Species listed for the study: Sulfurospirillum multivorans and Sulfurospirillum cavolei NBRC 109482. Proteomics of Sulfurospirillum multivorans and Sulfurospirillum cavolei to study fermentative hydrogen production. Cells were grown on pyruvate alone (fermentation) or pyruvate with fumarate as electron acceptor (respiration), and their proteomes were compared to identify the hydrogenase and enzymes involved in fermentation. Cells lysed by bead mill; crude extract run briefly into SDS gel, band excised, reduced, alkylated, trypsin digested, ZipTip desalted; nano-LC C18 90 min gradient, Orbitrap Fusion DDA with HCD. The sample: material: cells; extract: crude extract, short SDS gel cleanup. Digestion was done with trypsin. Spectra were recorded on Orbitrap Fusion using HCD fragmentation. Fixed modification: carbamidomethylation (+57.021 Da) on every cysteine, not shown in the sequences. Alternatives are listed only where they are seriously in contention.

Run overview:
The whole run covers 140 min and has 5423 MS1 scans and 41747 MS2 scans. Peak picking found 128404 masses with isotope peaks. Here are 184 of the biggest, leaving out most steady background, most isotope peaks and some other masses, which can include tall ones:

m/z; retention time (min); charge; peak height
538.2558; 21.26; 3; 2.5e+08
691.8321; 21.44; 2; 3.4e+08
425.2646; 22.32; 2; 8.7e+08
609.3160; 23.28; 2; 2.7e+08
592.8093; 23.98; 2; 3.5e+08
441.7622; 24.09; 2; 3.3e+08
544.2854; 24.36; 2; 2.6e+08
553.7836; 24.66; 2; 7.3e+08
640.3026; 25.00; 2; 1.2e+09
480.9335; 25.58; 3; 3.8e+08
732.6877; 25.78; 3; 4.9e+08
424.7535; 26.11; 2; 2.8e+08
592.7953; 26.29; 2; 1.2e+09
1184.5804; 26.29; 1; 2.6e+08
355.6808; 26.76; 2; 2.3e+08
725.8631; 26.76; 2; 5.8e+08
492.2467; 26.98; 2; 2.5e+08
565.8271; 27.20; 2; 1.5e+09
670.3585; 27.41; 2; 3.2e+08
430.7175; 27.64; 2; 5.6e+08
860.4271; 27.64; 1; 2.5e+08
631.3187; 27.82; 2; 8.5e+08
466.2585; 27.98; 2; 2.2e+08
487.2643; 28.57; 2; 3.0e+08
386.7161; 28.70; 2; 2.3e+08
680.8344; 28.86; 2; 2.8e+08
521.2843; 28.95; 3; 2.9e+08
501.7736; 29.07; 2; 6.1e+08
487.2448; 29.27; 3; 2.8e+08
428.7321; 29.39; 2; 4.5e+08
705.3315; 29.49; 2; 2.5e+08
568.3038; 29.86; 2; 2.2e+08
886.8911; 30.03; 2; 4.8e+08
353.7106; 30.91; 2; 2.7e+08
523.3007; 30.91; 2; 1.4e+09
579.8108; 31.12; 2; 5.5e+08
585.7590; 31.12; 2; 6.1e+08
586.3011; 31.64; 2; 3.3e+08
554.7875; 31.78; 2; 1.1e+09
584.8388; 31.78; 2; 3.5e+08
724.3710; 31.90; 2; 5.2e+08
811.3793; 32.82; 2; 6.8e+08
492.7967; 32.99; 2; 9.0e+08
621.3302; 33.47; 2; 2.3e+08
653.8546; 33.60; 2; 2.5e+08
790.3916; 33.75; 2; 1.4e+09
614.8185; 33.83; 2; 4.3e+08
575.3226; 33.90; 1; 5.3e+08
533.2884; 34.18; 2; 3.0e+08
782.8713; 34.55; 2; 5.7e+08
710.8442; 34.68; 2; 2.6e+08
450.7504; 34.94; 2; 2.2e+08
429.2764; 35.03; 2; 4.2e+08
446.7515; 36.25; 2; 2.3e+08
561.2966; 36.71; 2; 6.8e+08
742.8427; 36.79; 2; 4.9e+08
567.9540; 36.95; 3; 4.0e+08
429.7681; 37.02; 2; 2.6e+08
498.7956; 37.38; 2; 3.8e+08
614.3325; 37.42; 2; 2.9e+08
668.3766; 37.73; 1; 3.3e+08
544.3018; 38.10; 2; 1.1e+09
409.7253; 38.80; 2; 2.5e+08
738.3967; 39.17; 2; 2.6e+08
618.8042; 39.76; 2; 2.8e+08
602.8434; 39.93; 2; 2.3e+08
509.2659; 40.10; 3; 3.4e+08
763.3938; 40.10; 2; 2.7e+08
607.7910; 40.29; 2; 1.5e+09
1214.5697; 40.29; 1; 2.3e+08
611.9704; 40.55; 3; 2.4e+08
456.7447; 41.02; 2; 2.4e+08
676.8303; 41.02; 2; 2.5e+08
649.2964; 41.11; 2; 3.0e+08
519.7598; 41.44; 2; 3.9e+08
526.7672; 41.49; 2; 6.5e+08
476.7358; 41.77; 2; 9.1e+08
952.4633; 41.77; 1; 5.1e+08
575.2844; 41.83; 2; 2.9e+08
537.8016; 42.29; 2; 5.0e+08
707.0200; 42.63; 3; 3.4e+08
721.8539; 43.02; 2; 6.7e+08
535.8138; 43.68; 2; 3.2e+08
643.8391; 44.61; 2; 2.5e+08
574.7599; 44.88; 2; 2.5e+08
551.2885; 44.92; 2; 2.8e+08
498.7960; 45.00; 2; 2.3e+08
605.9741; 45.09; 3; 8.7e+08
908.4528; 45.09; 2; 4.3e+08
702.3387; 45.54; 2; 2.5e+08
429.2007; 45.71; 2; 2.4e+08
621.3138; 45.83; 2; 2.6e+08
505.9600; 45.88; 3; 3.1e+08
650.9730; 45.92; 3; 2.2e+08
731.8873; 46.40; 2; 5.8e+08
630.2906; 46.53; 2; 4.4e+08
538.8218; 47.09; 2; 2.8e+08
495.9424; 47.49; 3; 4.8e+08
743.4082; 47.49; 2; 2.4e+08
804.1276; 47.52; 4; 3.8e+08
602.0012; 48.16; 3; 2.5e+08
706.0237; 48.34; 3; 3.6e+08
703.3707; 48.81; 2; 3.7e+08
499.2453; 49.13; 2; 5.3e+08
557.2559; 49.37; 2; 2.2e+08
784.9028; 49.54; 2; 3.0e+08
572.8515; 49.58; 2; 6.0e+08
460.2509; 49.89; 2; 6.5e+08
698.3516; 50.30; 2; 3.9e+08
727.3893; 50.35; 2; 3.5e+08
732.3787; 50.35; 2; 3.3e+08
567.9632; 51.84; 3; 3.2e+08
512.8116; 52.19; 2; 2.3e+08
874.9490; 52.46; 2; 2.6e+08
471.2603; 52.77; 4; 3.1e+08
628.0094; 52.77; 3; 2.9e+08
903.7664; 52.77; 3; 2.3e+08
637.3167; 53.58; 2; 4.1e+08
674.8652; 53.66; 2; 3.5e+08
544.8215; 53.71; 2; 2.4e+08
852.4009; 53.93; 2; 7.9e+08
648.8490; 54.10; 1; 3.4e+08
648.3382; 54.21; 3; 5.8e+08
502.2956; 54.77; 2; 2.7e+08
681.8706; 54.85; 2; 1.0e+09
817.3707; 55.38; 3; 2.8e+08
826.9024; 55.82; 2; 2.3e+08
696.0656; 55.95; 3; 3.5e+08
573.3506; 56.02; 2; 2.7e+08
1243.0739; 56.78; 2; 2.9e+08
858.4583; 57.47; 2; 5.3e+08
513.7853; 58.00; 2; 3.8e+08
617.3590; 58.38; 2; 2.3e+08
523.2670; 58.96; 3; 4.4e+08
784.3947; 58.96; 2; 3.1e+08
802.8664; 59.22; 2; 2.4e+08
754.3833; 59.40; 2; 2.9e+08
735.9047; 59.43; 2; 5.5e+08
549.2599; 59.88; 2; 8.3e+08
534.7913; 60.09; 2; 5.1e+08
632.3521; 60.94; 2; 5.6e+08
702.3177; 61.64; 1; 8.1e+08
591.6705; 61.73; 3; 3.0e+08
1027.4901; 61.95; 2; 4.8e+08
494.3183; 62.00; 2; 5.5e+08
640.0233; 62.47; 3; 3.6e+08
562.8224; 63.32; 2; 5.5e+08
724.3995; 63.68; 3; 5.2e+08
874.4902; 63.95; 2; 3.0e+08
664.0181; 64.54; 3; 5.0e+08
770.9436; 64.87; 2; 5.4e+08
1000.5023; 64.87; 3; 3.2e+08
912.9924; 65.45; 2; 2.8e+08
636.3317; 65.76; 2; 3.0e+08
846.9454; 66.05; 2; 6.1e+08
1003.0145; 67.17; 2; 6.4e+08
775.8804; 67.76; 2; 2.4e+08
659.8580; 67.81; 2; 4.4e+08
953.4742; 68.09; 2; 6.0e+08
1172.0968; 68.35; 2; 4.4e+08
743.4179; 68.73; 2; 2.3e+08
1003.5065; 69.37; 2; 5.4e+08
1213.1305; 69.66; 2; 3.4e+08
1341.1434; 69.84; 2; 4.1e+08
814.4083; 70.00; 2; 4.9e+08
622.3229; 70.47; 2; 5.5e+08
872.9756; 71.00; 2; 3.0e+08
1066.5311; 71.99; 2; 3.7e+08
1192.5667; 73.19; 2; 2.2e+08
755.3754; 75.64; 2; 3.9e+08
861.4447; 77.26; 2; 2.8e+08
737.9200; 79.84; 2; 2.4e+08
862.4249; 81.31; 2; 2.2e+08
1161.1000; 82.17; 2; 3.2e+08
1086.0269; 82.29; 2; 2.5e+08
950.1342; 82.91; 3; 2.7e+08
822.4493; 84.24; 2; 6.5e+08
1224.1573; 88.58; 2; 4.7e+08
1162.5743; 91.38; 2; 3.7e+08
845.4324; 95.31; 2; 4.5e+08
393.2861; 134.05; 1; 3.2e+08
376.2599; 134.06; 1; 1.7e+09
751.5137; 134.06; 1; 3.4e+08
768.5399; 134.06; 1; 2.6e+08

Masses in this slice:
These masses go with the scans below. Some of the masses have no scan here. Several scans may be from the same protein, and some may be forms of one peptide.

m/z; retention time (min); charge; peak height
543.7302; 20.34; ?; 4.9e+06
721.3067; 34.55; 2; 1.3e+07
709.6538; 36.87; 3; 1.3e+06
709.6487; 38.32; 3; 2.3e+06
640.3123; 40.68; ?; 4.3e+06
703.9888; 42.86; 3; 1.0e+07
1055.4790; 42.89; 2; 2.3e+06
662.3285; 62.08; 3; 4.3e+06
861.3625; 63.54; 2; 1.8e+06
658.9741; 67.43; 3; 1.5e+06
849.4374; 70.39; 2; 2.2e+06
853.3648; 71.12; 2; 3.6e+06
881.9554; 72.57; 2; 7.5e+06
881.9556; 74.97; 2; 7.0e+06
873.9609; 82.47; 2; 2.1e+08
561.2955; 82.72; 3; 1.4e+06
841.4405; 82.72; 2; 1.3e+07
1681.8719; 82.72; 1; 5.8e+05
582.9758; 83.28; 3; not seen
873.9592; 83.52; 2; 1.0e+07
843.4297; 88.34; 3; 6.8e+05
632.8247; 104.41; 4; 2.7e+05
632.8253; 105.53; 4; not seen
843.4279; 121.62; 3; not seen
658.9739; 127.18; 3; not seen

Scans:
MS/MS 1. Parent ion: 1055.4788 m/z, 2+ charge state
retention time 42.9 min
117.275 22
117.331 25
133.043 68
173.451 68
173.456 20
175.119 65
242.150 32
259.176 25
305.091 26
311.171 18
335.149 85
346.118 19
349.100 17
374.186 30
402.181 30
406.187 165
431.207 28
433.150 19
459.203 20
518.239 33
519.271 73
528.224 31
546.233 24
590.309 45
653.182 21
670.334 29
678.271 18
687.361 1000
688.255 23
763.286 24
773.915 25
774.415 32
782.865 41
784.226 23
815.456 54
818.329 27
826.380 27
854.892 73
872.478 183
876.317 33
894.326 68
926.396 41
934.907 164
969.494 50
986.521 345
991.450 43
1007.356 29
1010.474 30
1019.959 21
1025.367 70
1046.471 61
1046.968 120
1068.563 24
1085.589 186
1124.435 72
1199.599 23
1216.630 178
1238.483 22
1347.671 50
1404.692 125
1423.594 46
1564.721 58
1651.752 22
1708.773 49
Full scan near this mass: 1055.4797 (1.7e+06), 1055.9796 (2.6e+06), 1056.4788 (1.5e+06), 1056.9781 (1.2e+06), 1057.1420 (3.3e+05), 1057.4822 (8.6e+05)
Plausible peptides:
1. AGICGSCGMMVNGKPALACR, 99%
Matched peaks:
| m/z | ion |
|---|---|
| 687.361 | y6 |
| 986.521 | y9 |
| 1085.589 | y10 |
| 872.478 | y8 |
| 1216.630 | y11 |
| 406.187 | y3 |
| 934.907 | y17++ |
| 1404.692 | y13 |
| 1046.968 | p-NH3++ |
| 335.149 | y2 |
| 519.271 | y4 |
| 854.892 | y16++ |
| 1124.435 | b11 |
| 1025.367 | b10 |
| 894.326 | b9 |
| 133.043 | imm. C(cam) |
| 175.119 | y1 |
| 1046.471 | p-H2O++ |
| 1564.721 | y14 |
| 815.456 | y7 |
| 1347.671 | y12 |
| 969.494 | y9-NH3 |
| 1708.773 | y16 |
| 1423.594 | b14 |
| 590.309 | y5 |
| 991.450 | y18++ |
| 782.865 | y14++ |
| 926.396 | y17-NH3++ |
| 518.239 | a6 |
| 876.317 | b9-H2O |
| 242.150 | b3 |
| 528.224 | b6-H2O |
| 402.181 | b4 |
| 374.186 | a4 |
| 670.334 | y6-NH3 |
| 1007.356 | b10-H2O |
| 431.207 | a5 |
| 826.380 | y15++ |
| 305.091 | CGS internal |
| 763.286 | b8 |
| 1068.563 | y10-NH3 |
| 546.233 | b6 |
| 1199.599 | y11-NH3 |
| 688.255 | b7-H2O |
| 1651.752 | y15 |
| 1238.483 | b12 |
| 1019.959 | y19++ |
| 459.203 | b5 |
| 349.100 | CGM internal |

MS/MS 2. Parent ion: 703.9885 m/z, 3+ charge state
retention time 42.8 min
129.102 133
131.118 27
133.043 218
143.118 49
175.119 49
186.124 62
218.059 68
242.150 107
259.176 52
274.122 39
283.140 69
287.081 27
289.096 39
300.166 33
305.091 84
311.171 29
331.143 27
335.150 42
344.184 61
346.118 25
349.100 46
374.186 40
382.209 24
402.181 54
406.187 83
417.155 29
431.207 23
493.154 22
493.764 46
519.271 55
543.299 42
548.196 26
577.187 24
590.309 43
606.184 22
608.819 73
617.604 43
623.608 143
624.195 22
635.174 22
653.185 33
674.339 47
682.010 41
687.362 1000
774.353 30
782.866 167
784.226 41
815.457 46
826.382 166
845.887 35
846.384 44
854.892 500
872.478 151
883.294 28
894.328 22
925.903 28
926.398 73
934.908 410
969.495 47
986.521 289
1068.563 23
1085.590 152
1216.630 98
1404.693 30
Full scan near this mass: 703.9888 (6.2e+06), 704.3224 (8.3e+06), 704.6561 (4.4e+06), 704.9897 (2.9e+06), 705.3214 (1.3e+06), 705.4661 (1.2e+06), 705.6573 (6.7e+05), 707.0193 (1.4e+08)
Same neutral mass as scan 1, at another charge and at about the same time. The peaks in common include that scan's y9, y10, y11, y13, y14++, y15++, y16++ and y17++.
Plausible peptides:
1. AGICGSCGMMVNGKPALACR, 99%
Matched peaks:
| m/z | ion |
|---|---|
| 687.362 | y6 |
| 854.892 | y16++ |
| 934.908 | y17++ |
| 986.521 | y9 |
| 133.043 | imm. C(cam) |
| 782.866 | y14++ |
| 826.382 | y15++ |
| 1085.590 | y10 |
| 872.478 | y8 |
| 623.608 | y17+++ |
| 242.150 | b3 |
| 1216.630 | y11 |
| 305.091 | CGS internal |
| 406.187 | y3 |
| 926.398 | y17-NH3++ |
| 608.819 | y11++ |
| 218.059 | CG internal |
| 186.124 | GK internal |
| 344.184 | y6++ |
| 519.271 | y4 |
| 402.181 | b4 |
| 175.119 | y1 |
| 674.339 | y12++ |
| 969.495 | y9-NH3 |
| 493.764 | y9++ |
| 815.457 | y7 |
| 349.100 | CGM internal |
| 846.384 | y16-NH3++ |
| 590.309 | y5 |
| 543.299 | y10++ |
| 335.150 | y2 |
| 374.186 | a4 |
| 274.122 | IC internal |
| 845.887 | y16-H2O++ |
| 300.166 | NGK internal |
| 774.353 | y14-NH3++ |
| 1404.693 | y13 |
| 925.903 | y17-H2O++ |
| 331.143 | GIC internal |
| 287.081 | CGS-H2O internal |
| 1068.563 | y10-NH3 |
| 894.328 | b9 |

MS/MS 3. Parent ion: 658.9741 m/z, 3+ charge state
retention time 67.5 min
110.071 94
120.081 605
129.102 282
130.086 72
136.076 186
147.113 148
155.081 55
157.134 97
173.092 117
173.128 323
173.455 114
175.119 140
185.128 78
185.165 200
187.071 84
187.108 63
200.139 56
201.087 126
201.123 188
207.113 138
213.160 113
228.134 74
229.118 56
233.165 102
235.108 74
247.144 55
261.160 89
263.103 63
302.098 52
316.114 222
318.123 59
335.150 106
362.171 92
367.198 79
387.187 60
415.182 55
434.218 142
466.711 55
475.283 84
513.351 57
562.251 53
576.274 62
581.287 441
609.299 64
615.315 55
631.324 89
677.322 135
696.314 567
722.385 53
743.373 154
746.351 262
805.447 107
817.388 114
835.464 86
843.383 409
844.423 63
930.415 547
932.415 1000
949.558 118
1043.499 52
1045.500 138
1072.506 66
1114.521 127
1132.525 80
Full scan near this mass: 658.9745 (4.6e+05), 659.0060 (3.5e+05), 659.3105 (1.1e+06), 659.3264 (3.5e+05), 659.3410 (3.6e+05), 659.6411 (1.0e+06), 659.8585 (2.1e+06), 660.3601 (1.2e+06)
Plausible peptides:
1. IRETMDADLSFDFVCR, 99%
Matched peaks:
| m/z | ion |
|---|---|
| 932.415 | b8 |
| 120.081 | imm. F |
| 696.314 | y5 |
| 930.415 | y7 |
| 581.287 | y4 |
| 843.383 | y6 |
| 173.128 | LS-CO internal |
| 746.351 | b6 |
| 201.123 | LS internal |
| 434.218 | y3 |
| 175.119 | y1 |
| 1045.500 | b9 |
| 207.113 | SF-CO internal |
| 1114.521 | b10-H2O |
| 817.388 | b7 |
| 335.150 | y2 |
| 362.171 | DFV internal |
| 631.324 | b5 |
| 187.071 | DA internal |
| 1132.525 | b10 |
| 235.108 | SF internal |
| 263.103 | FD internal |
| 387.187 | ADLS internal |
| 318.123 | y2-NH3 |
| 229.118 | DL internal |
| 415.182 | DADL internal |
| 247.144 | FV internal |
| 466.711 | b8++ |
| 302.098 | DAD internal |
| 1043.499 | y8 |

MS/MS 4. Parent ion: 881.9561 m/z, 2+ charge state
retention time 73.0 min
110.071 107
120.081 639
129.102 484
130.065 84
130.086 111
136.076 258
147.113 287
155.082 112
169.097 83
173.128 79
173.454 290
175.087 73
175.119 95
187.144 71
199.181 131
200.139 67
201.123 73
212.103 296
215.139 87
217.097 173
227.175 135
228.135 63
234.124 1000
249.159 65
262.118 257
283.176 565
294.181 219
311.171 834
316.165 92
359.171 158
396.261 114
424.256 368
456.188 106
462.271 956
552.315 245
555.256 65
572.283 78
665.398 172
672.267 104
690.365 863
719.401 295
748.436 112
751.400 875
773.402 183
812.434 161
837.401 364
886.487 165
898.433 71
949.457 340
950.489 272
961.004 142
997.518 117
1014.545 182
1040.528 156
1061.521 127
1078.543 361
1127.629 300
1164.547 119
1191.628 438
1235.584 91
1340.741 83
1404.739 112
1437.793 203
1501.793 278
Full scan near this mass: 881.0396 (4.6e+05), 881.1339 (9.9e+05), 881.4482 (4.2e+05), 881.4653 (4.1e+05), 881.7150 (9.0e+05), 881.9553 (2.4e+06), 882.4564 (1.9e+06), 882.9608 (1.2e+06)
Plausible peptides:
1. NFPGGVIQLM(ox)PMPAFK, 98%
Matched peaks:
| m/z | ion |
|---|---|
| 234.124 | a2 |
| 462.271 | y4 |
| 751.400 | y14++ |
| 690.365 | y6 |
| 311.171 | PGGV internal |
| 120.081 | imm. F |
| 129.102 | y1-H2O |
| 1191.628 | y10 |
| 424.256 | PGGVI internal |
| 837.401 | y7 |
| 1078.543 | y9 |
| 1127.629 | y10-CH4SO |
| 212.103 | PGG internal |
| 719.401 | y14-CH4SO++ |
| 147.113 | y1 |
| 1501.793 | y14 |
| 950.489 | y8 |
| 262.118 | b2 |
| 552.315 | PGGVIQ internal |
| 294.181 | y2 |
| 1437.793 | y14-CH4SO |
| 773.402 | y7-CH4SO |
| 1014.545 | y9-CH4SO |
| 886.487 | y8-CH4SO |
| 359.171 | b3 |
| 1061.521 | y9-NH3 |
| 1404.739 | y13 |
| 155.082 | PG internal |
| 130.086 | y1-NH3 |
| 456.188 | b5-NH3 |
| 316.165 | PAF internal |
| 169.097 | PA internal |
| 1340.741 | y13-CH4SO |
| 572.283 | b6 |
| 555.256 | b6-NH3 |

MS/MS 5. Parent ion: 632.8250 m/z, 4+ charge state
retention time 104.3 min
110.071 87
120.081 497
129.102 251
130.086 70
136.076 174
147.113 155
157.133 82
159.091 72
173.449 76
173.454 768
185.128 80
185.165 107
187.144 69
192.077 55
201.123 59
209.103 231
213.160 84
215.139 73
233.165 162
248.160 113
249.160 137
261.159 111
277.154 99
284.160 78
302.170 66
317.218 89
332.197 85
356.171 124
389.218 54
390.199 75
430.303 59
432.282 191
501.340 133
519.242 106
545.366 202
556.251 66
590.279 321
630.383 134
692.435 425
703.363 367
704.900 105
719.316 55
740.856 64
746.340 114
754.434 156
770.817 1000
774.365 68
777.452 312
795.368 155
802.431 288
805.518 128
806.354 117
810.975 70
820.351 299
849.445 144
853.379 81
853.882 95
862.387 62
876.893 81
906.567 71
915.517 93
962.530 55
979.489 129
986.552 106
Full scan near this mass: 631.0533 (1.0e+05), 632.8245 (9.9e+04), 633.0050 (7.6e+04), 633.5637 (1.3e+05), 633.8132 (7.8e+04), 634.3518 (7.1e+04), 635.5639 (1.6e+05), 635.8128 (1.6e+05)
Plausible peptides:
1. AHFAEYKLEETDGMTLFIALTK, 99%
Matched peaks:
| m/z | ion |
|---|---|
| 120.081 | imm. F |
| 692.435 | y6 |
| 129.102 | y1-H2O |
| 209.103 | b2 |
| 545.366 | y5 |
| 432.282 | y4 |
| 136.076 | imm. Y |
| 147.113 | y1 |
| 805.518 | y7 |
| 356.171 | b3 |
| 746.340 | b13++ |
| 248.160 | y2 |
| 853.882 | b15-H2O++ M+1 |
| 110.071 | imm. H |
| 332.197 | FIA internal |
| 853.379 | b15-H2O++ |
| 906.567 | y8 |
| 130.086 | y1-NH3 |
| 556.251 | b5 |
| 862.387 | b15++ |
| 719.316 | b6 |

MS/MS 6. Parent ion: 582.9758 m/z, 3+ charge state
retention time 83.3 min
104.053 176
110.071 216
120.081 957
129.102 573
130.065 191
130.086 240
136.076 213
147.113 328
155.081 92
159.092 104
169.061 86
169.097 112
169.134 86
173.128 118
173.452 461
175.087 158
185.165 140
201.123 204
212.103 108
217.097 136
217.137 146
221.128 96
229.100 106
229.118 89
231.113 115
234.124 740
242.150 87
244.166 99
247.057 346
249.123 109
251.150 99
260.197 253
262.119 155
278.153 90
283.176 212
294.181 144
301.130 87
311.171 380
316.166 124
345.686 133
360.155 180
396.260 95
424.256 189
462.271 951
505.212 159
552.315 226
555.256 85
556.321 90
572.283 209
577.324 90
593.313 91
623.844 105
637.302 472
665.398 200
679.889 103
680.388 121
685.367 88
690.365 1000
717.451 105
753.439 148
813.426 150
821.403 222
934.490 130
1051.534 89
Relative to scan 4, the neutral mass is about 15.99 Da lighter. The peaks in common include scan 4's b2, b6, y1, y2, y4 and y6. Shifted by that mass: that scan's y7 to 821.403, y8 to 934.490.
Plausible peptides:
1. NFPGGVIQLMPMPAFK, 99%
Matched peaks:
| m/z | ion |
|---|---|
| 690.365 | y6 |
| 120.081 | imm. F |
| 462.271 | y4 |
| 234.124 | a2 |
| 129.102 | y1-H2O |
| 311.171 | PGGV internal |
| 147.113 | y1 |
| 130.086 | y1-NH3 |
| 552.315 | PGGVIQ internal |
| 821.403 | y7 |
| 572.283 | b6 |
| 424.256 | PGGVI internal |
| 104.053 | imm. M |
| 262.119 | b2 |
| 813.426 | b8 |
| 294.181 | y2 |
| 345.686 | y6++ |
| 934.490 | y8 |
| 316.166 | PAF internal |
| 169.097 | PA internal |
| 212.103 | PGG internal |
| 229.100 | MP internal |
| 155.081 | PG internal |
| 593.313 | y5 |
| 685.367 | b7 |
| 242.150 | IQ internal |
| 555.256 | b6-NH3 |

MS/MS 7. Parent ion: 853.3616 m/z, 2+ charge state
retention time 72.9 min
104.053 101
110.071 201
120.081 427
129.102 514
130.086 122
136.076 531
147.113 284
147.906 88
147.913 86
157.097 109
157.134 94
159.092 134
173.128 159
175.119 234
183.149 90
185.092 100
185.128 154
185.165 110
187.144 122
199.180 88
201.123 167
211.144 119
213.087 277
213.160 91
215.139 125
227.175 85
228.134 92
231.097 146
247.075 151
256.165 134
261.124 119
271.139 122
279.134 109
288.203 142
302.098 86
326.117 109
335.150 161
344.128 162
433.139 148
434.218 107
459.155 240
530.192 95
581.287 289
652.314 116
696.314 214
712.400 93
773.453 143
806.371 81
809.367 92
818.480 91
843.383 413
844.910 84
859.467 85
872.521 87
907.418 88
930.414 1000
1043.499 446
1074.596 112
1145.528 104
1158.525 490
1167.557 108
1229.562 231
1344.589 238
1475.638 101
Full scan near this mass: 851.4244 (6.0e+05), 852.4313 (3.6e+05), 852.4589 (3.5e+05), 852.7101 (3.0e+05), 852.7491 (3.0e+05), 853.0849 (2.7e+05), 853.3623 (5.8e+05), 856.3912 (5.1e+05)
Relative to scan 3, the neutral mass is about 269.19 Da lighter. Shared peaks include scan 3's y1, y2, y3, y4, y5, y6, y7 and y8.
Plausible peptides:
1. ETMDADLSFDFVCR, 99%
Matched peaks:
| m/z | ion |
|---|---|
| 930.414 | y7 |
| 1158.525 | y9 |
| 1043.499 | y8 |
| 120.081 | imm. F |
| 843.383 | y6 |
| 581.287 | y4 |
| 213.087 | b2-H2O |
| 459.155 | b4-H2O |
| 1344.589 | y11 |
| 175.119 | y1 |
| 1229.562 | y10 |
| 696.314 | y5 |
| 201.123 | LS internal |
| 344.128 | b3-H2O |
| 335.150 | y2 |
| 173.128 | LS-CO internal |
| 247.075 | MD internal |
| 433.139 | MDAD internal |
| 231.097 | b2 |
| 434.218 | y3 |
| 1475.638 | y12 |
| 104.053 | imm. M |
| 530.192 | b5-H2O |
| 302.098 | DAD internal |

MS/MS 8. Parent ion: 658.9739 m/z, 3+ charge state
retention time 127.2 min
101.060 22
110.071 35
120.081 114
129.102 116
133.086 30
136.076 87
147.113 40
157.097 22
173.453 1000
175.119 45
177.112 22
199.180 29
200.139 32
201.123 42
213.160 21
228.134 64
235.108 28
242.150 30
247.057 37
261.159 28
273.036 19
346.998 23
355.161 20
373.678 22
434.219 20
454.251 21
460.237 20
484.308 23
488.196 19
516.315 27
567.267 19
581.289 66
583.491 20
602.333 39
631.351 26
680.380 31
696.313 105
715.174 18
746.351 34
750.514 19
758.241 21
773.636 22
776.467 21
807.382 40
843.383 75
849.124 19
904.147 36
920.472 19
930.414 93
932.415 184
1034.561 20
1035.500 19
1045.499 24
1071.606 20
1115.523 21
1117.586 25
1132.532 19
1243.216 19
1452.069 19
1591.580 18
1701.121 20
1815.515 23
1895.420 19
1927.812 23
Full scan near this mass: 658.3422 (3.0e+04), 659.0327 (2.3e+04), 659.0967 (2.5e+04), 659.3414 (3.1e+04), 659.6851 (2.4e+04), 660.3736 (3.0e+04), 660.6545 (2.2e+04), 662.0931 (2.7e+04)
Same precursor as scan 3, but 60 min later. Shared peaks include that scan's b9, b10, y1, y3, y4, y5, y6 and y7.
Plausible peptides:
1. IRETMDADLSFDFVCR, 99%
Matched peaks:
| m/z | ion |
|---|---|
| 932.415 | b8 |
| 120.081 | imm. F |
| 696.313 | y5 |
| 930.414 | y7 |
| 843.383 | y6 |
| 581.289 | y4 |
| 175.119 | y1 |
| 746.351 | b6 |
| 1045.499 | b9 |
| 373.678 | b6++ |
| 434.219 | y3 |
| 1132.532 | b10 |

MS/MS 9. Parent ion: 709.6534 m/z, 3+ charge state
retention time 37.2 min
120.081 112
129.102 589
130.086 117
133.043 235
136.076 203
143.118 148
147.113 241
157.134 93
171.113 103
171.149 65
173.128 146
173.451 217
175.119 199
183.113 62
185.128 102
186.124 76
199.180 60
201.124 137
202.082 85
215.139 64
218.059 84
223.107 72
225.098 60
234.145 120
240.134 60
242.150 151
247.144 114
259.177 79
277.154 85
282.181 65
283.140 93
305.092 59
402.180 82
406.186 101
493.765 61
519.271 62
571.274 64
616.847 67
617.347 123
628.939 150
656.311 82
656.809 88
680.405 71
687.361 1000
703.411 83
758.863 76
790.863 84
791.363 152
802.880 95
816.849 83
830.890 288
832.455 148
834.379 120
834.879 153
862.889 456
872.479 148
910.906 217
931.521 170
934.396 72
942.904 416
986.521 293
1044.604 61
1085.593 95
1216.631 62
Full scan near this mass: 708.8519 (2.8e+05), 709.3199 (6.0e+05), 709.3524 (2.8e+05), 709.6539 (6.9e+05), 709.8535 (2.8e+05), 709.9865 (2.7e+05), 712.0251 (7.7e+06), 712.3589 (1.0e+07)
Plausible peptides:
1. AGICGSCGM(ox)MVNGKPALACR at M+1, 85%
2. AGICGSCGMM(ox)VNGKPALACR at M+1, 10%
Too few site-determining ions to place the modification firmly.
Matched peaks (best match):
| m/z | ion |
|---|---|
| 687.361 | y6 |
| 862.889 | y16++ |
| 942.904 | y17++ |
| 986.521 | y9 |
| 830.890 | y16-CH4SO++ |
| 133.043 | imm. C(cam) |
| 910.906 | y17-CH4SO++ |
| 175.119 | y1 |
| 834.879 | y15++ M+1 |
| 791.363 | y14++ M+1 |
| 242.150 | b3 |
| 628.939 | y17+++ |
| 872.479 | y8 |
| 834.379 | y15++ |
| 406.186 | y3 |
| 1085.593 | y10 |
| 790.863 | y14++ |
| 402.180 | b4 |
| 758.863 | y14-CH4SO++ |
| 934.396 | y17-NH3++ |
| 282.181 | PAL internal |
| 519.271 | y4 |
| 1216.631 | y11 |
| 493.765 | y9++ |
| 305.092 | CGS internal |

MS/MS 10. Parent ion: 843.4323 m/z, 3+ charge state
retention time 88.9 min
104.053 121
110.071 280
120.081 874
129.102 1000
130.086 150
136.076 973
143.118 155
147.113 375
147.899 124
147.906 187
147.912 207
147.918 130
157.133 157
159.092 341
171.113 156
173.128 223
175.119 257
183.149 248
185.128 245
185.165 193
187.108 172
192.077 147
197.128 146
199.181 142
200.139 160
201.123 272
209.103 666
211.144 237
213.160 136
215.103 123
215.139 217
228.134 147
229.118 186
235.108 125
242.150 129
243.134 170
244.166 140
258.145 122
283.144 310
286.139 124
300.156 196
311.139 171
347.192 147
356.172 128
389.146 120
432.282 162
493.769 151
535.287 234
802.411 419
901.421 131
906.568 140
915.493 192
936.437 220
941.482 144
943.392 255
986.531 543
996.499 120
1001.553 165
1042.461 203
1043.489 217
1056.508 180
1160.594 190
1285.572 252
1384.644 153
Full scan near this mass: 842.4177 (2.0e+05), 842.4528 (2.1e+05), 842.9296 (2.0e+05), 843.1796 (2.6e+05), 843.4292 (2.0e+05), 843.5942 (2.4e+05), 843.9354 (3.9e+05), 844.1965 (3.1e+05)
Same neutral mass as scan 5, at another charge, but 15 min earlier. Recurring here: scan 5's b2, b3, y1, y4 and y8.
Plausible peptides:
1. AHFAEYKLEETDGMTLFIALTK, 60%
2. something unlisted, 40%
Matched peaks:
| m/z | ion |
|---|---|
| 129.102 | y1-H2O |
| 136.076 | imm. Y |
| 120.081 | imm. F |
| 209.103 | b2 |
| 147.113 | y1 |
| 110.071 | imm. H |
| 1160.594 | y20++ |
| 432.282 | y4 |
| 130.086 | y1-NH3 |
| 906.568 | y8 |
| 356.172 | b3 |
| 104.053 | imm. M |

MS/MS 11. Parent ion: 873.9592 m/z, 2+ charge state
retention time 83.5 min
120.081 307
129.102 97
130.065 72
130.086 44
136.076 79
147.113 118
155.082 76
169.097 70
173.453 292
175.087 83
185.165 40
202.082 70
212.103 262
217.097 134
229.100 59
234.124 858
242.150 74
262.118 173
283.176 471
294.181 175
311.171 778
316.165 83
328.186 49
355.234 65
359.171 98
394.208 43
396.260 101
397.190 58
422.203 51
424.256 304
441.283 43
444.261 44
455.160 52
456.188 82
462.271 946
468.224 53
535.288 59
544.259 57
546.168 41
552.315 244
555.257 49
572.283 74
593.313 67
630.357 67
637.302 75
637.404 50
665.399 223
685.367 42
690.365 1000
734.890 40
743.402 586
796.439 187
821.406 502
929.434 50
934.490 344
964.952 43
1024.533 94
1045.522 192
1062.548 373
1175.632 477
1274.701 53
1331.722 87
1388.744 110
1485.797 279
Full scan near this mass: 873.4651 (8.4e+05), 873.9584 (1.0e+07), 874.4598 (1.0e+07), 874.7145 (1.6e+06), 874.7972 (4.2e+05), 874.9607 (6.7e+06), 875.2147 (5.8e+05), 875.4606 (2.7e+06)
The same neutral mass as scan 6, at another charge and at about the same time. Shared peaks include scan 6's b7, y1, y2, y4, y5, y6, y7 and y8.
Plausible peptides:
1. NFPGGVIQLMPMPAFK, 99%
Matched peaks:
| m/z | ion |
|---|---|
| 690.365 | y6 |
| 462.271 | y4 |
| 234.124 | a2 |
| 311.171 | PGGV internal |
| 743.402 | y14++ |
| 821.406 | y7 |
| 1175.632 | y10 |
| 1062.548 | y9 |
| 934.490 | y8 |
| 120.081 | imm. F |
| 424.256 | PGGVI internal |
| 1485.797 | y14 |
| 212.103 | PGG internal |
| 552.315 | PGGVIQ internal |
| 1045.522 | y9-NH3 |
| 294.181 | y2 |
| 262.118 | b2 |
| 147.113 | y1 |
| 1388.744 | y13 |
| 359.171 | b3 |
| 129.102 | y1-H2O |
| 1331.722 | y12 |
| 316.165 | PAF internal |
| 456.188 | b5-NH3 |
| 155.082 | PG internal |
| 242.150 | IQ internal |
| 572.283 | b6 |
| 169.097 | PA internal |
| 593.313 | y5 |
| 355.234 | IQL internal |
| 229.100 | MP internal |
| 397.190 | PMPA internal |
| 544.259 | PMPAF internal |
| 1274.701 | y11 |
| 555.257 | b6-NH3 |
| 444.261 | y4-H2O |
| 130.086 | y1-NH3 |
| 685.367 | b7 |
| 734.890 | y14-NH3++ |

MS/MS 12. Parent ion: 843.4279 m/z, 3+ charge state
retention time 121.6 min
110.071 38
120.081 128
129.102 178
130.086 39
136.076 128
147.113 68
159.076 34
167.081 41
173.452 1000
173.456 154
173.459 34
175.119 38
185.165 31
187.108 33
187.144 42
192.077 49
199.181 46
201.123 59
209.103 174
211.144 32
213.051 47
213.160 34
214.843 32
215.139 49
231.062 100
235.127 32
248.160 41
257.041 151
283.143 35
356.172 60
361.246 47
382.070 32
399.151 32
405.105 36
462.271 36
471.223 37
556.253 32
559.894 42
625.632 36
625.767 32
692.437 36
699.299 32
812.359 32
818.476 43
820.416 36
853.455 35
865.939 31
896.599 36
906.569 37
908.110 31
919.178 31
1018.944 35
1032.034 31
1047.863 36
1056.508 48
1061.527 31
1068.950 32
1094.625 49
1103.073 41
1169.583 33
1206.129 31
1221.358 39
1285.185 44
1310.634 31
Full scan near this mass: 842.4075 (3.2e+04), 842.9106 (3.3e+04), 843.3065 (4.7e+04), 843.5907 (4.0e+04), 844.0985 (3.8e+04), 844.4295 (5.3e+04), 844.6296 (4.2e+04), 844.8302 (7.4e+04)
The same neutral mass as scan 5, at another charge, but 17 min later. Shared peaks include that scan's b2, b3, b5, y1, y2, y6 and y8.
Plausible peptides:
1. AHFAEYKLEETDGMTLFIALTK, 90%
Matched peaks:
| m/z | ion |
|---|---|
| 129.102 | y1-H2O |
| 209.103 | b2 |
| 120.081 | imm. F |
| 136.076 | imm. Y |
| 147.113 | y1 |
| 356.172 | b3 |
| 1094.625 | y10 |
| 361.246 | y3 |
| 248.160 | y2 |
| 130.086 | y1-NH3 |
| 110.071 | imm. H |
| 906.569 | y8 |
| 692.437 | y6 |
| 556.253 | b5 |

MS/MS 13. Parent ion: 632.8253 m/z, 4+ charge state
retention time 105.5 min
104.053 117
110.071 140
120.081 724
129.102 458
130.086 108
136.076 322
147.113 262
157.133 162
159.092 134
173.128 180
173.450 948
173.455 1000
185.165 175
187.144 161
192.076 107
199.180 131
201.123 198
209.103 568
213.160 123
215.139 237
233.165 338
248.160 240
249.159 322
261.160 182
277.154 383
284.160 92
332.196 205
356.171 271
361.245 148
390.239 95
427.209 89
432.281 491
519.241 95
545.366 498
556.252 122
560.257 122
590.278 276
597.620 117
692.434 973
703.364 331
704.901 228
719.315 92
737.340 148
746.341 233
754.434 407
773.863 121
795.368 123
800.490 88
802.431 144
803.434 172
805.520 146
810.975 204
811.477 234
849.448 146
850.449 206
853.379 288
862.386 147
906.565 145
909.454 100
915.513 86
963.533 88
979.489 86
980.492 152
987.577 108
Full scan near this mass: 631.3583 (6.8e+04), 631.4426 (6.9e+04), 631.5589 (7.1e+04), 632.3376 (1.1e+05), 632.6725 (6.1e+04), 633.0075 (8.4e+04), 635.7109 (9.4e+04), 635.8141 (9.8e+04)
Same precursor as scan 5. The peaks in common include that scan's b15++, y1, y2, y4, y5, y6, y7 and y8.
Plausible peptides:
1. AHFAEYKLEETDGMTLFIALTK, 99%
Matched peaks:
| m/z | ion |
|---|---|
| 692.434 | y6 |
| 120.081 | imm. F |
| 209.103 | b2 |
| 545.366 | y5 |
| 432.281 | y4 |
| 129.102 | y1-H2O |
| 233.165 | LF-CO internal |
| 136.076 | imm. Y |
| 853.379 | b15-H2O++ |
| 356.171 | b3 |
| 147.113 | y1 |
| 248.160 | y2 |
| 215.139 | TL internal |
| 746.341 | b13++ |
| 332.196 | FIA internal |
| 261.160 | LF internal |
| 187.144 | TL-CO internal |
| 361.245 | y3 |
| 737.340 | b13-H2O++ |
| 862.386 | b15++ |
| 805.520 | y7 |
| 906.565 | y8 |
| 110.071 | imm. H |
| 556.252 | b5 |
| 104.053 | imm. M |
| 130.086 | y1-NH3 |
| 719.315 | b6 |
| 427.209 | b4 |

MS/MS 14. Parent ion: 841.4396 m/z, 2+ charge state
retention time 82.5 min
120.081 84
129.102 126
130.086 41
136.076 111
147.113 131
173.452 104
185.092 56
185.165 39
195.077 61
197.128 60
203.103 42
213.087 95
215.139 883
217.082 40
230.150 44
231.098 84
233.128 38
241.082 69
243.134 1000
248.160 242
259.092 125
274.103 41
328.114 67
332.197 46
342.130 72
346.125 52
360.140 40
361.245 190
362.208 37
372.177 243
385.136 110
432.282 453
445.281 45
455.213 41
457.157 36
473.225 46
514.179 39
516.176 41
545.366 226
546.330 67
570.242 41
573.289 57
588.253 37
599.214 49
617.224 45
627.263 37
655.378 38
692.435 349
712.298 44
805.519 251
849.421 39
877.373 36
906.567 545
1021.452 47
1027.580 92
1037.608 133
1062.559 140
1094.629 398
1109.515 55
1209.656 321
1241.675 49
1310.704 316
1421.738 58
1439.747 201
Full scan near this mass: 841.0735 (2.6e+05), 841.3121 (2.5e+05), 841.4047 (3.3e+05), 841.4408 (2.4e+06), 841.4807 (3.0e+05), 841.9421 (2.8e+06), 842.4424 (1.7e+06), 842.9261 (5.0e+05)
Against scan 12, this peptide measures about 846.40 Da lighter. Recurring here: that scan's y1, y2, y3, y6, y8 and y10.
Plausible peptides:
1. LEETDGMTLFIALTK, 99%
Matched peaks:
| m/z | ion |
|---|---|
| 243.134 | b2 |
| 215.139 | a2 |
| 906.567 | y8 |
| 432.282 | y4 |
| 1094.629 | y10 |
| 692.435 | y6 |
| 1209.656 | y11 |
| 1310.704 | y12 |
| 805.519 | y7 |
| 372.177 | b3 |
| 248.160 | y2 |
| 545.366 | y5 |
| 1439.747 | y13 |
| 361.245 | y3 |
| 1037.608 | y9 |
| 147.113 | y1 |
| 129.102 | y1-H2O |
| 259.092 | EE internal |
| 213.087 | ET-H2O internal |
| 231.098 | ET internal |
| 120.081 | imm. F |
| 342.130 | EET-H2O internal |
| 241.082 | EE-H2O internal |
| 328.114 | ETD-H2O internal |
| 1421.738 | y13-H2O |
| 346.125 | ETD internal |
| 332.197 | FIA internal |
| 473.225 | b4 |
| 445.281 | LFIA internal |
| 230.150 | y2-H2O |
| 203.103 | ET-CO internal |
| 570.242 | b5-H2O |
| 274.103 | TDG internal |
| 130.086 | y1-NH3 |
| 455.213 | b4-H2O |
| 217.082 | TD internal |
| 360.140 | EET internal |
| 627.263 | b6-H2O |
| 362.208 | TLF internal |
| 588.253 | b5 |

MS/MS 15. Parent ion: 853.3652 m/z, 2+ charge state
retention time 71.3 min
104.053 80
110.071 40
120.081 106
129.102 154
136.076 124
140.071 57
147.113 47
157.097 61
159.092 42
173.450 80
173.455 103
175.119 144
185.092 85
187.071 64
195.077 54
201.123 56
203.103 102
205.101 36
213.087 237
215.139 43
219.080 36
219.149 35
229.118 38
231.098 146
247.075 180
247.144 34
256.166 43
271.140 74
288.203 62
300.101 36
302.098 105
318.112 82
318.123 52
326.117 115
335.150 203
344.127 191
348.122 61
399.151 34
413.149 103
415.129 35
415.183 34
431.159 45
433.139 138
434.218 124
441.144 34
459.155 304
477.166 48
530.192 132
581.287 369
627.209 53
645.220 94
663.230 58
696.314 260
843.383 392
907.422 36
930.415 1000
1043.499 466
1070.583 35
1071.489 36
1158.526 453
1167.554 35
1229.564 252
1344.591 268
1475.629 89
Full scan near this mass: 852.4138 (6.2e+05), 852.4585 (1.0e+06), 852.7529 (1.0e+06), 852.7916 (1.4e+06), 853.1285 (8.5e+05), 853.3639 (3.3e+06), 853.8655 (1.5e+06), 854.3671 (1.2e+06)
The same precursor as scan 7, but 2 min earlier. Shared peaks include scan 7's y5, y6, y7, y8, y9, y10, y11 and y12.
Plausible peptides:
1. ETMDADLSFDFVCR, 99%
Matched peaks:
| m/z | ion |
|---|---|
| 930.415 | y7 |
| 1043.499 | y8 |
| 1158.526 | y9 |
| 843.383 | y6 |
| 581.287 | y4 |
| 459.155 | b4-H2O |
| 1344.591 | y11 |
| 696.314 | y5 |
| 1229.564 | y10 |
| 213.087 | b2-H2O |
| 335.150 | y2 |
| 344.127 | b3-H2O |
| 247.075 | MD internal |
| 231.098 | b2 |
| 175.119 | y1 |
| 433.139 | MDAD internal |
| 530.192 | b5-H2O |
| 434.218 | y3 |
| 120.081 | imm. F |
| 302.098 | DAD internal |
| 203.103 | a2 |
| 645.220 | b6-H2O |
| 1475.629 | y12 |
| 318.112 | MDA internal |
| 104.053 | imm. M |
| 187.071 | DA internal |
| 348.122 | TMD internal |
| 663.230 | b6 |
| 201.123 | LS internal |
| 318.123 | y2-NH3 |
| 477.166 | b4 |
| 229.118 | DL internal |
| 219.080 | MD-CO internal |
| 219.149 | FV-CO internal |
| 247.144 | FV internal |
| 415.183 | DADL internal |

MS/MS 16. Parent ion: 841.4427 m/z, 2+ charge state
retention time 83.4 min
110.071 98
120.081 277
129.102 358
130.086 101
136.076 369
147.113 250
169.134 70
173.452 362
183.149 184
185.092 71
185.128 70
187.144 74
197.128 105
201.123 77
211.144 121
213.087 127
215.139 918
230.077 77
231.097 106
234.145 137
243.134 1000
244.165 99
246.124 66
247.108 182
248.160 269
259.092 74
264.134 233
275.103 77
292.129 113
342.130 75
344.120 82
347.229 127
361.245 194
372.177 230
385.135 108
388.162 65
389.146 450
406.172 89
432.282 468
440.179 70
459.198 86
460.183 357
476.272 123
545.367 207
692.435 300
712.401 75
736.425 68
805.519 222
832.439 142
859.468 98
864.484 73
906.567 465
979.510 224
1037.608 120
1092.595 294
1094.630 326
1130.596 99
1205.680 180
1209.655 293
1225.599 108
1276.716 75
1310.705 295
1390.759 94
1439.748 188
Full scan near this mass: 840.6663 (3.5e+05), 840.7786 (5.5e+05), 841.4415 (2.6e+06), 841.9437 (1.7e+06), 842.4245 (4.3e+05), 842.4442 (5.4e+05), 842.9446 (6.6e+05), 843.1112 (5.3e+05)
Same precursor as scan 14. Shared peaks include that scan's y6, y7, y8, y9, y10, y11, y12 and y13.
Plausible peptides:
1. LEETDGMTLFIALTK, 99%
Matched peaks:
| m/z | ion |
|---|---|
| 243.134 | b2 |
| 215.139 | a2 |
| 432.282 | y4 |
| 906.567 | y8 |
| 129.102 | y1-H2O |
| 1094.630 | y10 |
| 692.435 | y6 |
| 1310.705 | y12 |
| 1209.655 | y11 |
| 120.081 | imm. F |
| 248.160 | y2 |
| 147.113 | y1 |
| 372.177 | b3 |
| 805.519 | y7 |
| 545.367 | y5 |
| 361.245 | y3 |
| 1439.748 | y13 |
| 832.439 | p-H2O++ |
| 213.087 | ET-H2O internal |
| 1037.608 | y9 |
| 231.097 | ET internal |
| 130.086 | y1-NH3 |
| 259.092 | EE internal |
| 185.128 | IA internal |

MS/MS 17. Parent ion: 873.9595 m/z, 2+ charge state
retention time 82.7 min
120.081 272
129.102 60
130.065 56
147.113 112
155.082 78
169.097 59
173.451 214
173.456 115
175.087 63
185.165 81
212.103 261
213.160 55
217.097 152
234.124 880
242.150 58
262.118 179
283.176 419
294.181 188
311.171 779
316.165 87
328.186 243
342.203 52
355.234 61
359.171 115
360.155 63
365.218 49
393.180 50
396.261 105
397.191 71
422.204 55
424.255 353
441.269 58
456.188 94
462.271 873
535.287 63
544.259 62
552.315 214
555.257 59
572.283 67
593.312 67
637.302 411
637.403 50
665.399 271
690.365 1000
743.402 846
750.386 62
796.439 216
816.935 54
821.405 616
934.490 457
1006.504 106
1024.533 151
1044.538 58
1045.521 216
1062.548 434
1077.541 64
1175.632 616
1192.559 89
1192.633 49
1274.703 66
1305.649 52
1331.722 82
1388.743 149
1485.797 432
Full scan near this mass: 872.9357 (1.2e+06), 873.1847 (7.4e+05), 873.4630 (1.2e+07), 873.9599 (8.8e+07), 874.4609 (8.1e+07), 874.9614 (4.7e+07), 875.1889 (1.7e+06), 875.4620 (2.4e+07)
Same precursor as scan 11. Shared peaks include that scan's y8, y9, y10, y11, y12, y13, y14 and y14++.
Plausible peptides:
1. NFPGGVIQLMPMPAFK, 99%
Matched peaks:
| m/z | ion |
|---|---|
| 690.365 | y6 |
| 234.124 | a2 |
| 462.271 | y4 |
| 743.402 | y14++ |
| 311.171 | PGGV internal |
| 821.405 | y7 |
| 1175.632 | y10 |
| 934.490 | y8 |
| 1062.548 | y9 |
| 1485.797 | y14 |
| 424.255 | PGGVI internal |
| 120.081 | imm. F |
| 212.103 | PGG internal |
| 1045.521 | y9-NH3 |
| 552.315 | PGGVIQ internal |
| 294.181 | y2 |
| 262.118 | b2 |
| 1388.743 | y13 |
| 359.171 | b3 |
| 147.113 | y1 |
| 456.188 | b5-NH3 |
| 316.165 | PAF internal |
| 1331.722 | y12 |
| 185.165 | VI-CO internal |
| 155.082 | PG internal |
| 397.191 | PMPA internal |
| 593.312 | y5 |
| 572.283 | b6 |
| 1274.703 | y11 |
| 544.259 | PMPAF internal |
| 355.234 | IQL internal |
| 129.102 | y1-H2O |
| 169.097 | PA internal |
| 555.257 | b6-NH3 |
| 242.150 | IQ internal |
| 213.160 | VI internal |
| 816.935 | y15++ |
| 365.218 | y3 |

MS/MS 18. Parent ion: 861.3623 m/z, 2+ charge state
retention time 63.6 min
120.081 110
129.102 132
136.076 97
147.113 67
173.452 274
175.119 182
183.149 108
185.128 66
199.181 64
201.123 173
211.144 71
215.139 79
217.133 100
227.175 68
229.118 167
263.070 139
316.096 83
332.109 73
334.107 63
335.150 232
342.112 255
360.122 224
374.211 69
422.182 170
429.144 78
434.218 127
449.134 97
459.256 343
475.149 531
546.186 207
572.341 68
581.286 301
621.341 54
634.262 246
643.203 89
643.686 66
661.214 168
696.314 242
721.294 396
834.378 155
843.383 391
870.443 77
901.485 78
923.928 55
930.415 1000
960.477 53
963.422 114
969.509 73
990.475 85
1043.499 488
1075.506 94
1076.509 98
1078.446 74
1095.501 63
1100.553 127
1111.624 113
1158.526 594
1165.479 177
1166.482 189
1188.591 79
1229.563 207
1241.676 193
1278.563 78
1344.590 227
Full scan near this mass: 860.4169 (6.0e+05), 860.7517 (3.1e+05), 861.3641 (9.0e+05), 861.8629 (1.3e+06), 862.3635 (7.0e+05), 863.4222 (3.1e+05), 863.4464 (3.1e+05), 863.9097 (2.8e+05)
Against scan 15, the neutral mass is about 15.99 Da heavier. Recurring here: scan 15's y4, y5, y6, y7, y8, y9, y10 and y11.
Plausible peptides:
1. ETM(ox)DADLSFDFVCR, 99%
Matched peaks:
| m/z | ion |
|---|---|
| 930.415 | y7 |
| 1158.526 | y9 |
| 475.149 | b4-H2O |
| 1043.499 | y8 |
| 843.383 | y6 |
| 581.286 | y4 |
| 696.314 | y5 |
| 335.150 | y2 |
| 1344.590 | y11 |
| 360.122 | b3-H2O |
| 1229.563 | y10 |
| 546.186 | b5-H2O |
| 175.119 | y1 |
| 201.123 | LS internal |
| 661.214 | b6-H2O |
| 263.070 | M(ox)D internal |
| 434.218 | y3 |
| 120.081 | imm. F |
| 449.134 | M(ox)DAD internal |
| 334.107 | M(ox)DA internal |
Probably mixed in: VEFGVDKEGNILLSDEISPDSCR/3 at m/z 860.42, with b2 229.118, y3 422.182, y5 634.262, y6 721.294, y7 834.378, y8 963.422, b10 1075.506, y9 1078.446, y10 1165.479, b11 1188.591, y11 1278.563

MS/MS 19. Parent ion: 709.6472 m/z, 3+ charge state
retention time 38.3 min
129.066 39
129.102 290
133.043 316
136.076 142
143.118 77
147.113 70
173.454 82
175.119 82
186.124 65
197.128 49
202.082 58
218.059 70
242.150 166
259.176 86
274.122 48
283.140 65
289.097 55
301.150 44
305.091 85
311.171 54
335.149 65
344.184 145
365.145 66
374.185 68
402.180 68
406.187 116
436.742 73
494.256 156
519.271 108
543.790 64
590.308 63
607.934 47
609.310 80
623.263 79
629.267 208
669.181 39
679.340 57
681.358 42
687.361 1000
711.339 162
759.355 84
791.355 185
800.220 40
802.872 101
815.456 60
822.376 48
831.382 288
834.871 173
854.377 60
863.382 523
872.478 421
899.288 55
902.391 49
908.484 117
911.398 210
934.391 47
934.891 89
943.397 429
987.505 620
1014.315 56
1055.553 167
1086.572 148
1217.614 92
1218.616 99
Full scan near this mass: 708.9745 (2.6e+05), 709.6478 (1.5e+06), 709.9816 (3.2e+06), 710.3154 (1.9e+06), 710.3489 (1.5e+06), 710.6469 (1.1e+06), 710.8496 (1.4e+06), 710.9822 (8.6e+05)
Relative to scan 2, the neutral mass is about 16.98 Da heavier. Recurring here: that scan's y2, y3, y4, y5, y6, y6++, y7 and y8. Moved by the same mass, divided by the ion's charge: scan 2's y14++ to 791.355, y15++ to 834.871, y16++ to 863.382, y17++ to 943.397, y17+++ to 629.267.
Plausible peptides:
1. AGICGSCGM(ox)MVN(deam)GKPALACR, 98%
Matched peaks:
| m/z | ion |
|---|---|
| 687.361 | y6 |
| 987.505 | y9 |
| 863.382 | y16++ |
| 943.397 | y17++ |
| 872.478 | y8 |
| 133.043 | imm. C(cam) |
| 831.382 | y16-CH4SO++ |
| 911.398 | y17-CH4SO++ |
| 629.267 | y17+++ |
| 791.355 | y14++ |
| 834.871 | y15++ |
| 242.150 | b3 |
| 711.339 | y13++ |
| 494.256 | y9++ |
| 1086.572 | y10 |
| 344.184 | y6++ |
| 406.187 | y3 |
| 519.271 | y4 |
| 802.872 | y15-CH4SO++ |
| 1218.616 | y11 M+1 |
| 1217.614 | y11 |
| 934.891 | y17-NH3++ |
| 305.091 | CGS internal |
| 759.355 | y14-CH4SO++ |
| 175.119 | y1 |
| 609.310 | y11++ |
| 436.742 | y8++ |
| 218.059 | CG internal |
| 374.185 | a4 |
| 402.180 | b4 |
| 186.124 | GK internal |
| 335.149 | y2 |
| 543.790 | y10++ |
| 590.308 | y5 |
| 815.456 | y7 |
| 854.377 | y16-H2O++ |
| 679.340 | y13-CH4SO++ |
| 274.122 | IC internal |
| 934.391 | y17-H2O++ |
| 301.150 | N(deam)GK internal |
| 129.066 | b2 |

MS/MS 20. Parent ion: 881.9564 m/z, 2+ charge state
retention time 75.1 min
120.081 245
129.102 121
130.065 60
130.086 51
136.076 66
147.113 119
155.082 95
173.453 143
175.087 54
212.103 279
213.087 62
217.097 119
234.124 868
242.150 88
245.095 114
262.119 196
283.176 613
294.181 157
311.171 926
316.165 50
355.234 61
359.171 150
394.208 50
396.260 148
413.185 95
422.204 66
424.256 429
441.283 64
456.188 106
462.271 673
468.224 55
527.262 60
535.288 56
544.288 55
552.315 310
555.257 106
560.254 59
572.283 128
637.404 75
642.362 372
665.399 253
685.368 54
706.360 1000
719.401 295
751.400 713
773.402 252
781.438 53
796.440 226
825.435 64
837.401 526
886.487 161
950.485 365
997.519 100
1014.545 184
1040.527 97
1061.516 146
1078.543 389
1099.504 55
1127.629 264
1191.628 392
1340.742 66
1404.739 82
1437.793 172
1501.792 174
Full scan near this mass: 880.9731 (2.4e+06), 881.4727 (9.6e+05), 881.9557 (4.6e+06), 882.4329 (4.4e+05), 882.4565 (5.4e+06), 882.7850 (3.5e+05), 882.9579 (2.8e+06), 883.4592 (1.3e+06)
Same precursor as scan 4, but 2 min later. A modification may sit on another residue here, which would move the fragments between the two sites. Shared peaks include that scan's y4, y7, y8, y9, y10, y13, y14 and y14++.
Plausible peptides:
1. NFPGGVIQLMPM(ox)PAFK, 99%
Matched peaks:
| m/z | ion |
|---|---|
| 706.360 | y6 |
| 311.171 | PGGV internal |
| 234.124 | a2 |
| 751.400 | y14++ |
| 462.271 | y4 |
| 837.401 | y7 |
| 424.256 | PGGVI internal |
| 1191.628 | y10 |
| 1078.543 | y9 |
| 642.362 | y6-CH4SO |
| 950.485 | y8 |
| 552.315 | PGGVIQ internal |
| 719.401 | y14-CH4SO++ |
| 212.103 | PGG internal |
| 1127.629 | y10-CH4SO |
| 773.402 | y7-CH4SO |
| 120.081 | imm. F |
| 262.119 | b2 |
| 1014.545 | y9-CH4SO |
| 1501.792 | y14 |
| 1437.793 | y14-CH4SO |
| 886.487 | y8-CH4SO |
| 294.181 | y2 |
| 359.171 | b3 |
| 1061.516 | y9-NH3 |
| 572.283 | b6 |
| 129.102 | y1-H2O |
| 147.113 | y1 |
| 245.095 | b2-NH3 |
| 456.188 | b5-NH3 |
| 555.257 | b6-NH3 |
| 1040.527 | b10-NH3 |
| 413.185 | PM(ox)PA internal |
| 155.082 | PG internal |
| 242.150 | IQ internal |
| 1404.739 | y13 |
| 1340.742 | y13-CH4SO |
| 355.234 | IQL internal |
| 560.254 | PM(ox)PAF internal |
| 544.288 | a6 |
| 685.368 | b7 |
| 130.086 | y1-NH3 |
| 316.165 | PAF internal |

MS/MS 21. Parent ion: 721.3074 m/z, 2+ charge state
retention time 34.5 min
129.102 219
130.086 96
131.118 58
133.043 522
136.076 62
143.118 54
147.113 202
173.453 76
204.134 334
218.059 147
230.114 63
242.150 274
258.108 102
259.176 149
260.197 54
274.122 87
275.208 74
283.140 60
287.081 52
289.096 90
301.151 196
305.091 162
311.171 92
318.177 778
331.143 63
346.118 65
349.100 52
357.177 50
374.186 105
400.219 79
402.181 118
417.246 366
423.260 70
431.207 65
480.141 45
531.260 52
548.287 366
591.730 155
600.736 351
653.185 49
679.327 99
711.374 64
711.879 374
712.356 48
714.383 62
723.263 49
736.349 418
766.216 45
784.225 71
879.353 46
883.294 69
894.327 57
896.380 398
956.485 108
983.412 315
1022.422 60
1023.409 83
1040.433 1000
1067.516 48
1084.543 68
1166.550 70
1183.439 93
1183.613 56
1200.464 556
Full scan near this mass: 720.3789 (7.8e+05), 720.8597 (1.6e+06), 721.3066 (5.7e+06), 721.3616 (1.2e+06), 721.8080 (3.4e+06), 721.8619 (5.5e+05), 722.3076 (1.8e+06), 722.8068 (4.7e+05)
Compared with scan 1, the neutral mass is about 668.34 Da lighter. The peaks in common include scan 1's b3, b4 and b9. Shifted by that mass: scan 1's y7 to 147.113 (y1 here), y8 to 204.134 (y2 here), y9 to 318.177 (y3 here), y10 to 417.246 (y4 here), y11 to 548.287 (y5 here).
Plausible peptides:
1. AGICGSCGMMVNGK, 99%
Matched peaks:
| m/z | ion |
|---|---|
| 1040.433 | y10 |
| 318.177 | y3 |
| 1200.464 | y11 |
| 133.043 | imm. C(cam) |
| 736.349 | y7 |
| 896.380 | y8 |
| 417.246 | y4 |
| 548.287 | y5 |
| 600.736 | y11++ |
| 204.134 | y2 |
| 983.412 | y9 |
| 242.150 | b3 |
| 129.102 | y1-H2O |
| 147.113 | y1 |
| 301.151 | y3-NH3 |
| 305.091 | CGS internal |
| 591.730 | y11-H2O++ |
| 218.059 | CG internal |
| 402.181 | b4 |
| 374.186 | a4 |
| 679.327 | y6 |
| 130.086 | y1-NH3 |
| 1183.439 | y11-NH3 |
| 274.122 | IC internal |
| 1023.409 | y10-NH3 |
| 400.219 | y4-NH3 |
| 331.143 | GIC internal |
| 1022.422 | y10-H2O |
| 894.327 | b9 |
| 531.260 | y5-NH3 |
| 349.100 | CGM internal |
| 287.081 | CGS-H2O internal |
| 879.353 | y8-NH3 |
| 480.141 | CGMM internal |

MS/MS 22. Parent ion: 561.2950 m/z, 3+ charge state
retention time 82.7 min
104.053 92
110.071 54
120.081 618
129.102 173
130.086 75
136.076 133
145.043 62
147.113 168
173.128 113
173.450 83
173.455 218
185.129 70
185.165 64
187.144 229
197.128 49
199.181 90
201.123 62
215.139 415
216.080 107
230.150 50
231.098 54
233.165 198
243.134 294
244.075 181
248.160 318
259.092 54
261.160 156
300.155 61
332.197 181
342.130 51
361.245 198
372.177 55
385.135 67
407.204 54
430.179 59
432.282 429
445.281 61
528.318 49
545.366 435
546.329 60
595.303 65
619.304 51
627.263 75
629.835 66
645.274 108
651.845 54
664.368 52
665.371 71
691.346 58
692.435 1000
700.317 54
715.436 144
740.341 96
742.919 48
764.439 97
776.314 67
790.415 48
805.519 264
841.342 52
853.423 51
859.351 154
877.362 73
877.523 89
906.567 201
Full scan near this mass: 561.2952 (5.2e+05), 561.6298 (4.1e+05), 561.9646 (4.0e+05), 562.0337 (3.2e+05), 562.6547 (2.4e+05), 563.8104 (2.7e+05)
The same neutral mass as scan 14, in a different charge state and at about the same time. Recurring here: that scan's y1, y2, y3, y4, y5, y6, y7 and y8.
Plausible peptides:
1. LEETDGMTLFIALTK, 99%
Matched peaks:
| m/z | ion |
|---|---|
| 692.435 | y6 |
| 120.081 | imm. F |
| 545.366 | y5 |
| 432.282 | y4 |
| 215.139 | a2 |
| 248.160 | y2 |
| 243.134 | b2 |
| 805.519 | y7 |
| 906.567 | y8 |
| 233.165 | LF-CO internal |
| 361.245 | y3 |
| 332.197 | FIA internal |
| 129.102 | y1-H2O |
| 147.113 | y1 |
| 261.160 | LF internal |
| 859.351 | b8-H2O |
| 645.274 | b6 |
| 104.053 | imm. M |
| 627.263 | b6-H2O |
| 130.086 | y1-NH3 |
| 877.362 | b8 |
| 185.129 | IA internal |
| 776.314 | b7 |
| 445.281 | LFIA internal |
| 372.177 | b3 |
| 259.092 | EE internal |
| 231.098 | ET internal |
| 230.150 | y2-H2O |

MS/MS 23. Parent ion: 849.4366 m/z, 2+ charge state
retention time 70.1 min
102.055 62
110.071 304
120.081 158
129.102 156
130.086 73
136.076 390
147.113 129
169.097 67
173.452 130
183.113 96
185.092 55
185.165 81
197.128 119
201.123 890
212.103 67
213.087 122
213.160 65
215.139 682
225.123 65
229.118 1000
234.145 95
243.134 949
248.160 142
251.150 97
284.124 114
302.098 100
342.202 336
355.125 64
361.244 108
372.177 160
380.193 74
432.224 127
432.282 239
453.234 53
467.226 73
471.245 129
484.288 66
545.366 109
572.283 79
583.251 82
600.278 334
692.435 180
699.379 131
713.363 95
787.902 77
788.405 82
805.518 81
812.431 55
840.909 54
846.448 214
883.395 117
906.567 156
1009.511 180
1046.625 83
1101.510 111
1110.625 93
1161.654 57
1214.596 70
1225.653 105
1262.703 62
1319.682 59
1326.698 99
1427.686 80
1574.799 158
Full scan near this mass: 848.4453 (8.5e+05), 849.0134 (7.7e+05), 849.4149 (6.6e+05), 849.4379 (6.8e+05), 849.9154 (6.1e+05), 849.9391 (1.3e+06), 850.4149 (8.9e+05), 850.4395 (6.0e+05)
Relative to scan 16, the neutral mass is about 15.99 Da heavier. Recurring here: scan 16's y1, y2, y3, y4, y5, y6, y7 and y8. Moved by the same mass: that scan's y10 to 1110.625, y11 to 1225.653, y12 to 1326.698.
Plausible peptides:
1. LEETDGM(ox)TLFIALTK, 99%
Matched peaks:
| m/z | ion |
|---|---|
| 243.134 | b2 |
| 215.139 | a2 |
| 432.282 | y4 |
| 692.435 | y6 |
| 372.177 | b3 |
| 120.081 | imm. F |
| 129.102 | y1-H2O |
| 906.567 | y8 |
| 248.160 | y2 |
| 147.113 | y1 |
| 545.366 | y5 |
| 361.244 | y3 |
| 1225.653 | y11 |
| 1326.698 | y12 |
| 1110.625 | y10 |
| 1046.625 | y10-CH4SO |
| 805.518 | y7 |
| 130.086 | y1-NH3 |
| 225.123 | b2-H2O |
| 1262.703 | y12-CH4SO |
| 102.055 | imm. E |
| 1161.654 | y11-CH4SO |

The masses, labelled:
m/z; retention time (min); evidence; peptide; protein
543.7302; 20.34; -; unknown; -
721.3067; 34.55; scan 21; AGICGSCGMMVNGK; frdB
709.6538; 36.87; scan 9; AGICGSCGM(ox)MVNGKPALACR at M+1 (site uncertain); frdB
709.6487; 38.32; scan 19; AGICGSCGM(ox)MVN(deam)GKPALACR; frdB
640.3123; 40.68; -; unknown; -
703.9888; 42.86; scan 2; AGICGSCGMMVNGKPALACR; frdB
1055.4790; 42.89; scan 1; AGICGSCGMMVNGKPALACR; frdB
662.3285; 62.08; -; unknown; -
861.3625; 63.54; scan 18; ETM(ox)DADLSFDFVCR; frdB
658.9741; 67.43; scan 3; IRETMDADLSFDFVCR; frdB
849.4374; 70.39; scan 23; LEETDGM(ox)TLFIALTK; frdB
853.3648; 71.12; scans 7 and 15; ETMDADLSFDFVCR; frdB
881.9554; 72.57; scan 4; NFPGGVIQLM(ox)PMPAFK; frdB
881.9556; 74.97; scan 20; NFPGGVIQLMPM(ox)PAFK; frdB
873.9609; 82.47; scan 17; NFPGGVIQLMPMPAFK; frdB
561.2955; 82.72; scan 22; LEETDGMTLFIALTK; frdB
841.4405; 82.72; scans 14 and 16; LEETDGMTLFIALTK; frdB
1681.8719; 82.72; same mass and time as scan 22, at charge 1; LEETDGMTLFIALTK; frdB
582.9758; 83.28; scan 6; NFPGGVIQLMPMPAFK; frdB
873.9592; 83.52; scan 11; NFPGGVIQLMPMPAFK; frdB
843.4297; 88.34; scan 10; AHFAEYKLEETDGMTLFIALTK (uncertain); frdB, if the peptide is right
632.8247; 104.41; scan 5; AHFAEYKLEETDGMTLFIALTK; frdB
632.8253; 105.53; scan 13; AHFAEYKLEETDGMTLFIALTK; frdB
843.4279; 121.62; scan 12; AHFAEYKLEETDGMTLFIALTK; frdB
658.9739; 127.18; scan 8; IRETMDADLSFDFVCR; frdB

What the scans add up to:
- Scans 1, 2, 3, 4, 5, 6, 7, 8, 9, 11, 12, 13, 14, 15, 16, 17, 18, 19, 20, 21, 22 and 23: 7 peptides of Fumarate reductase iron-sulfur subunit (frdB, A0AA86ALI7). These scans cover residues 12-69 and 74-89 of its 230 residues. Scan 10 may belong here too.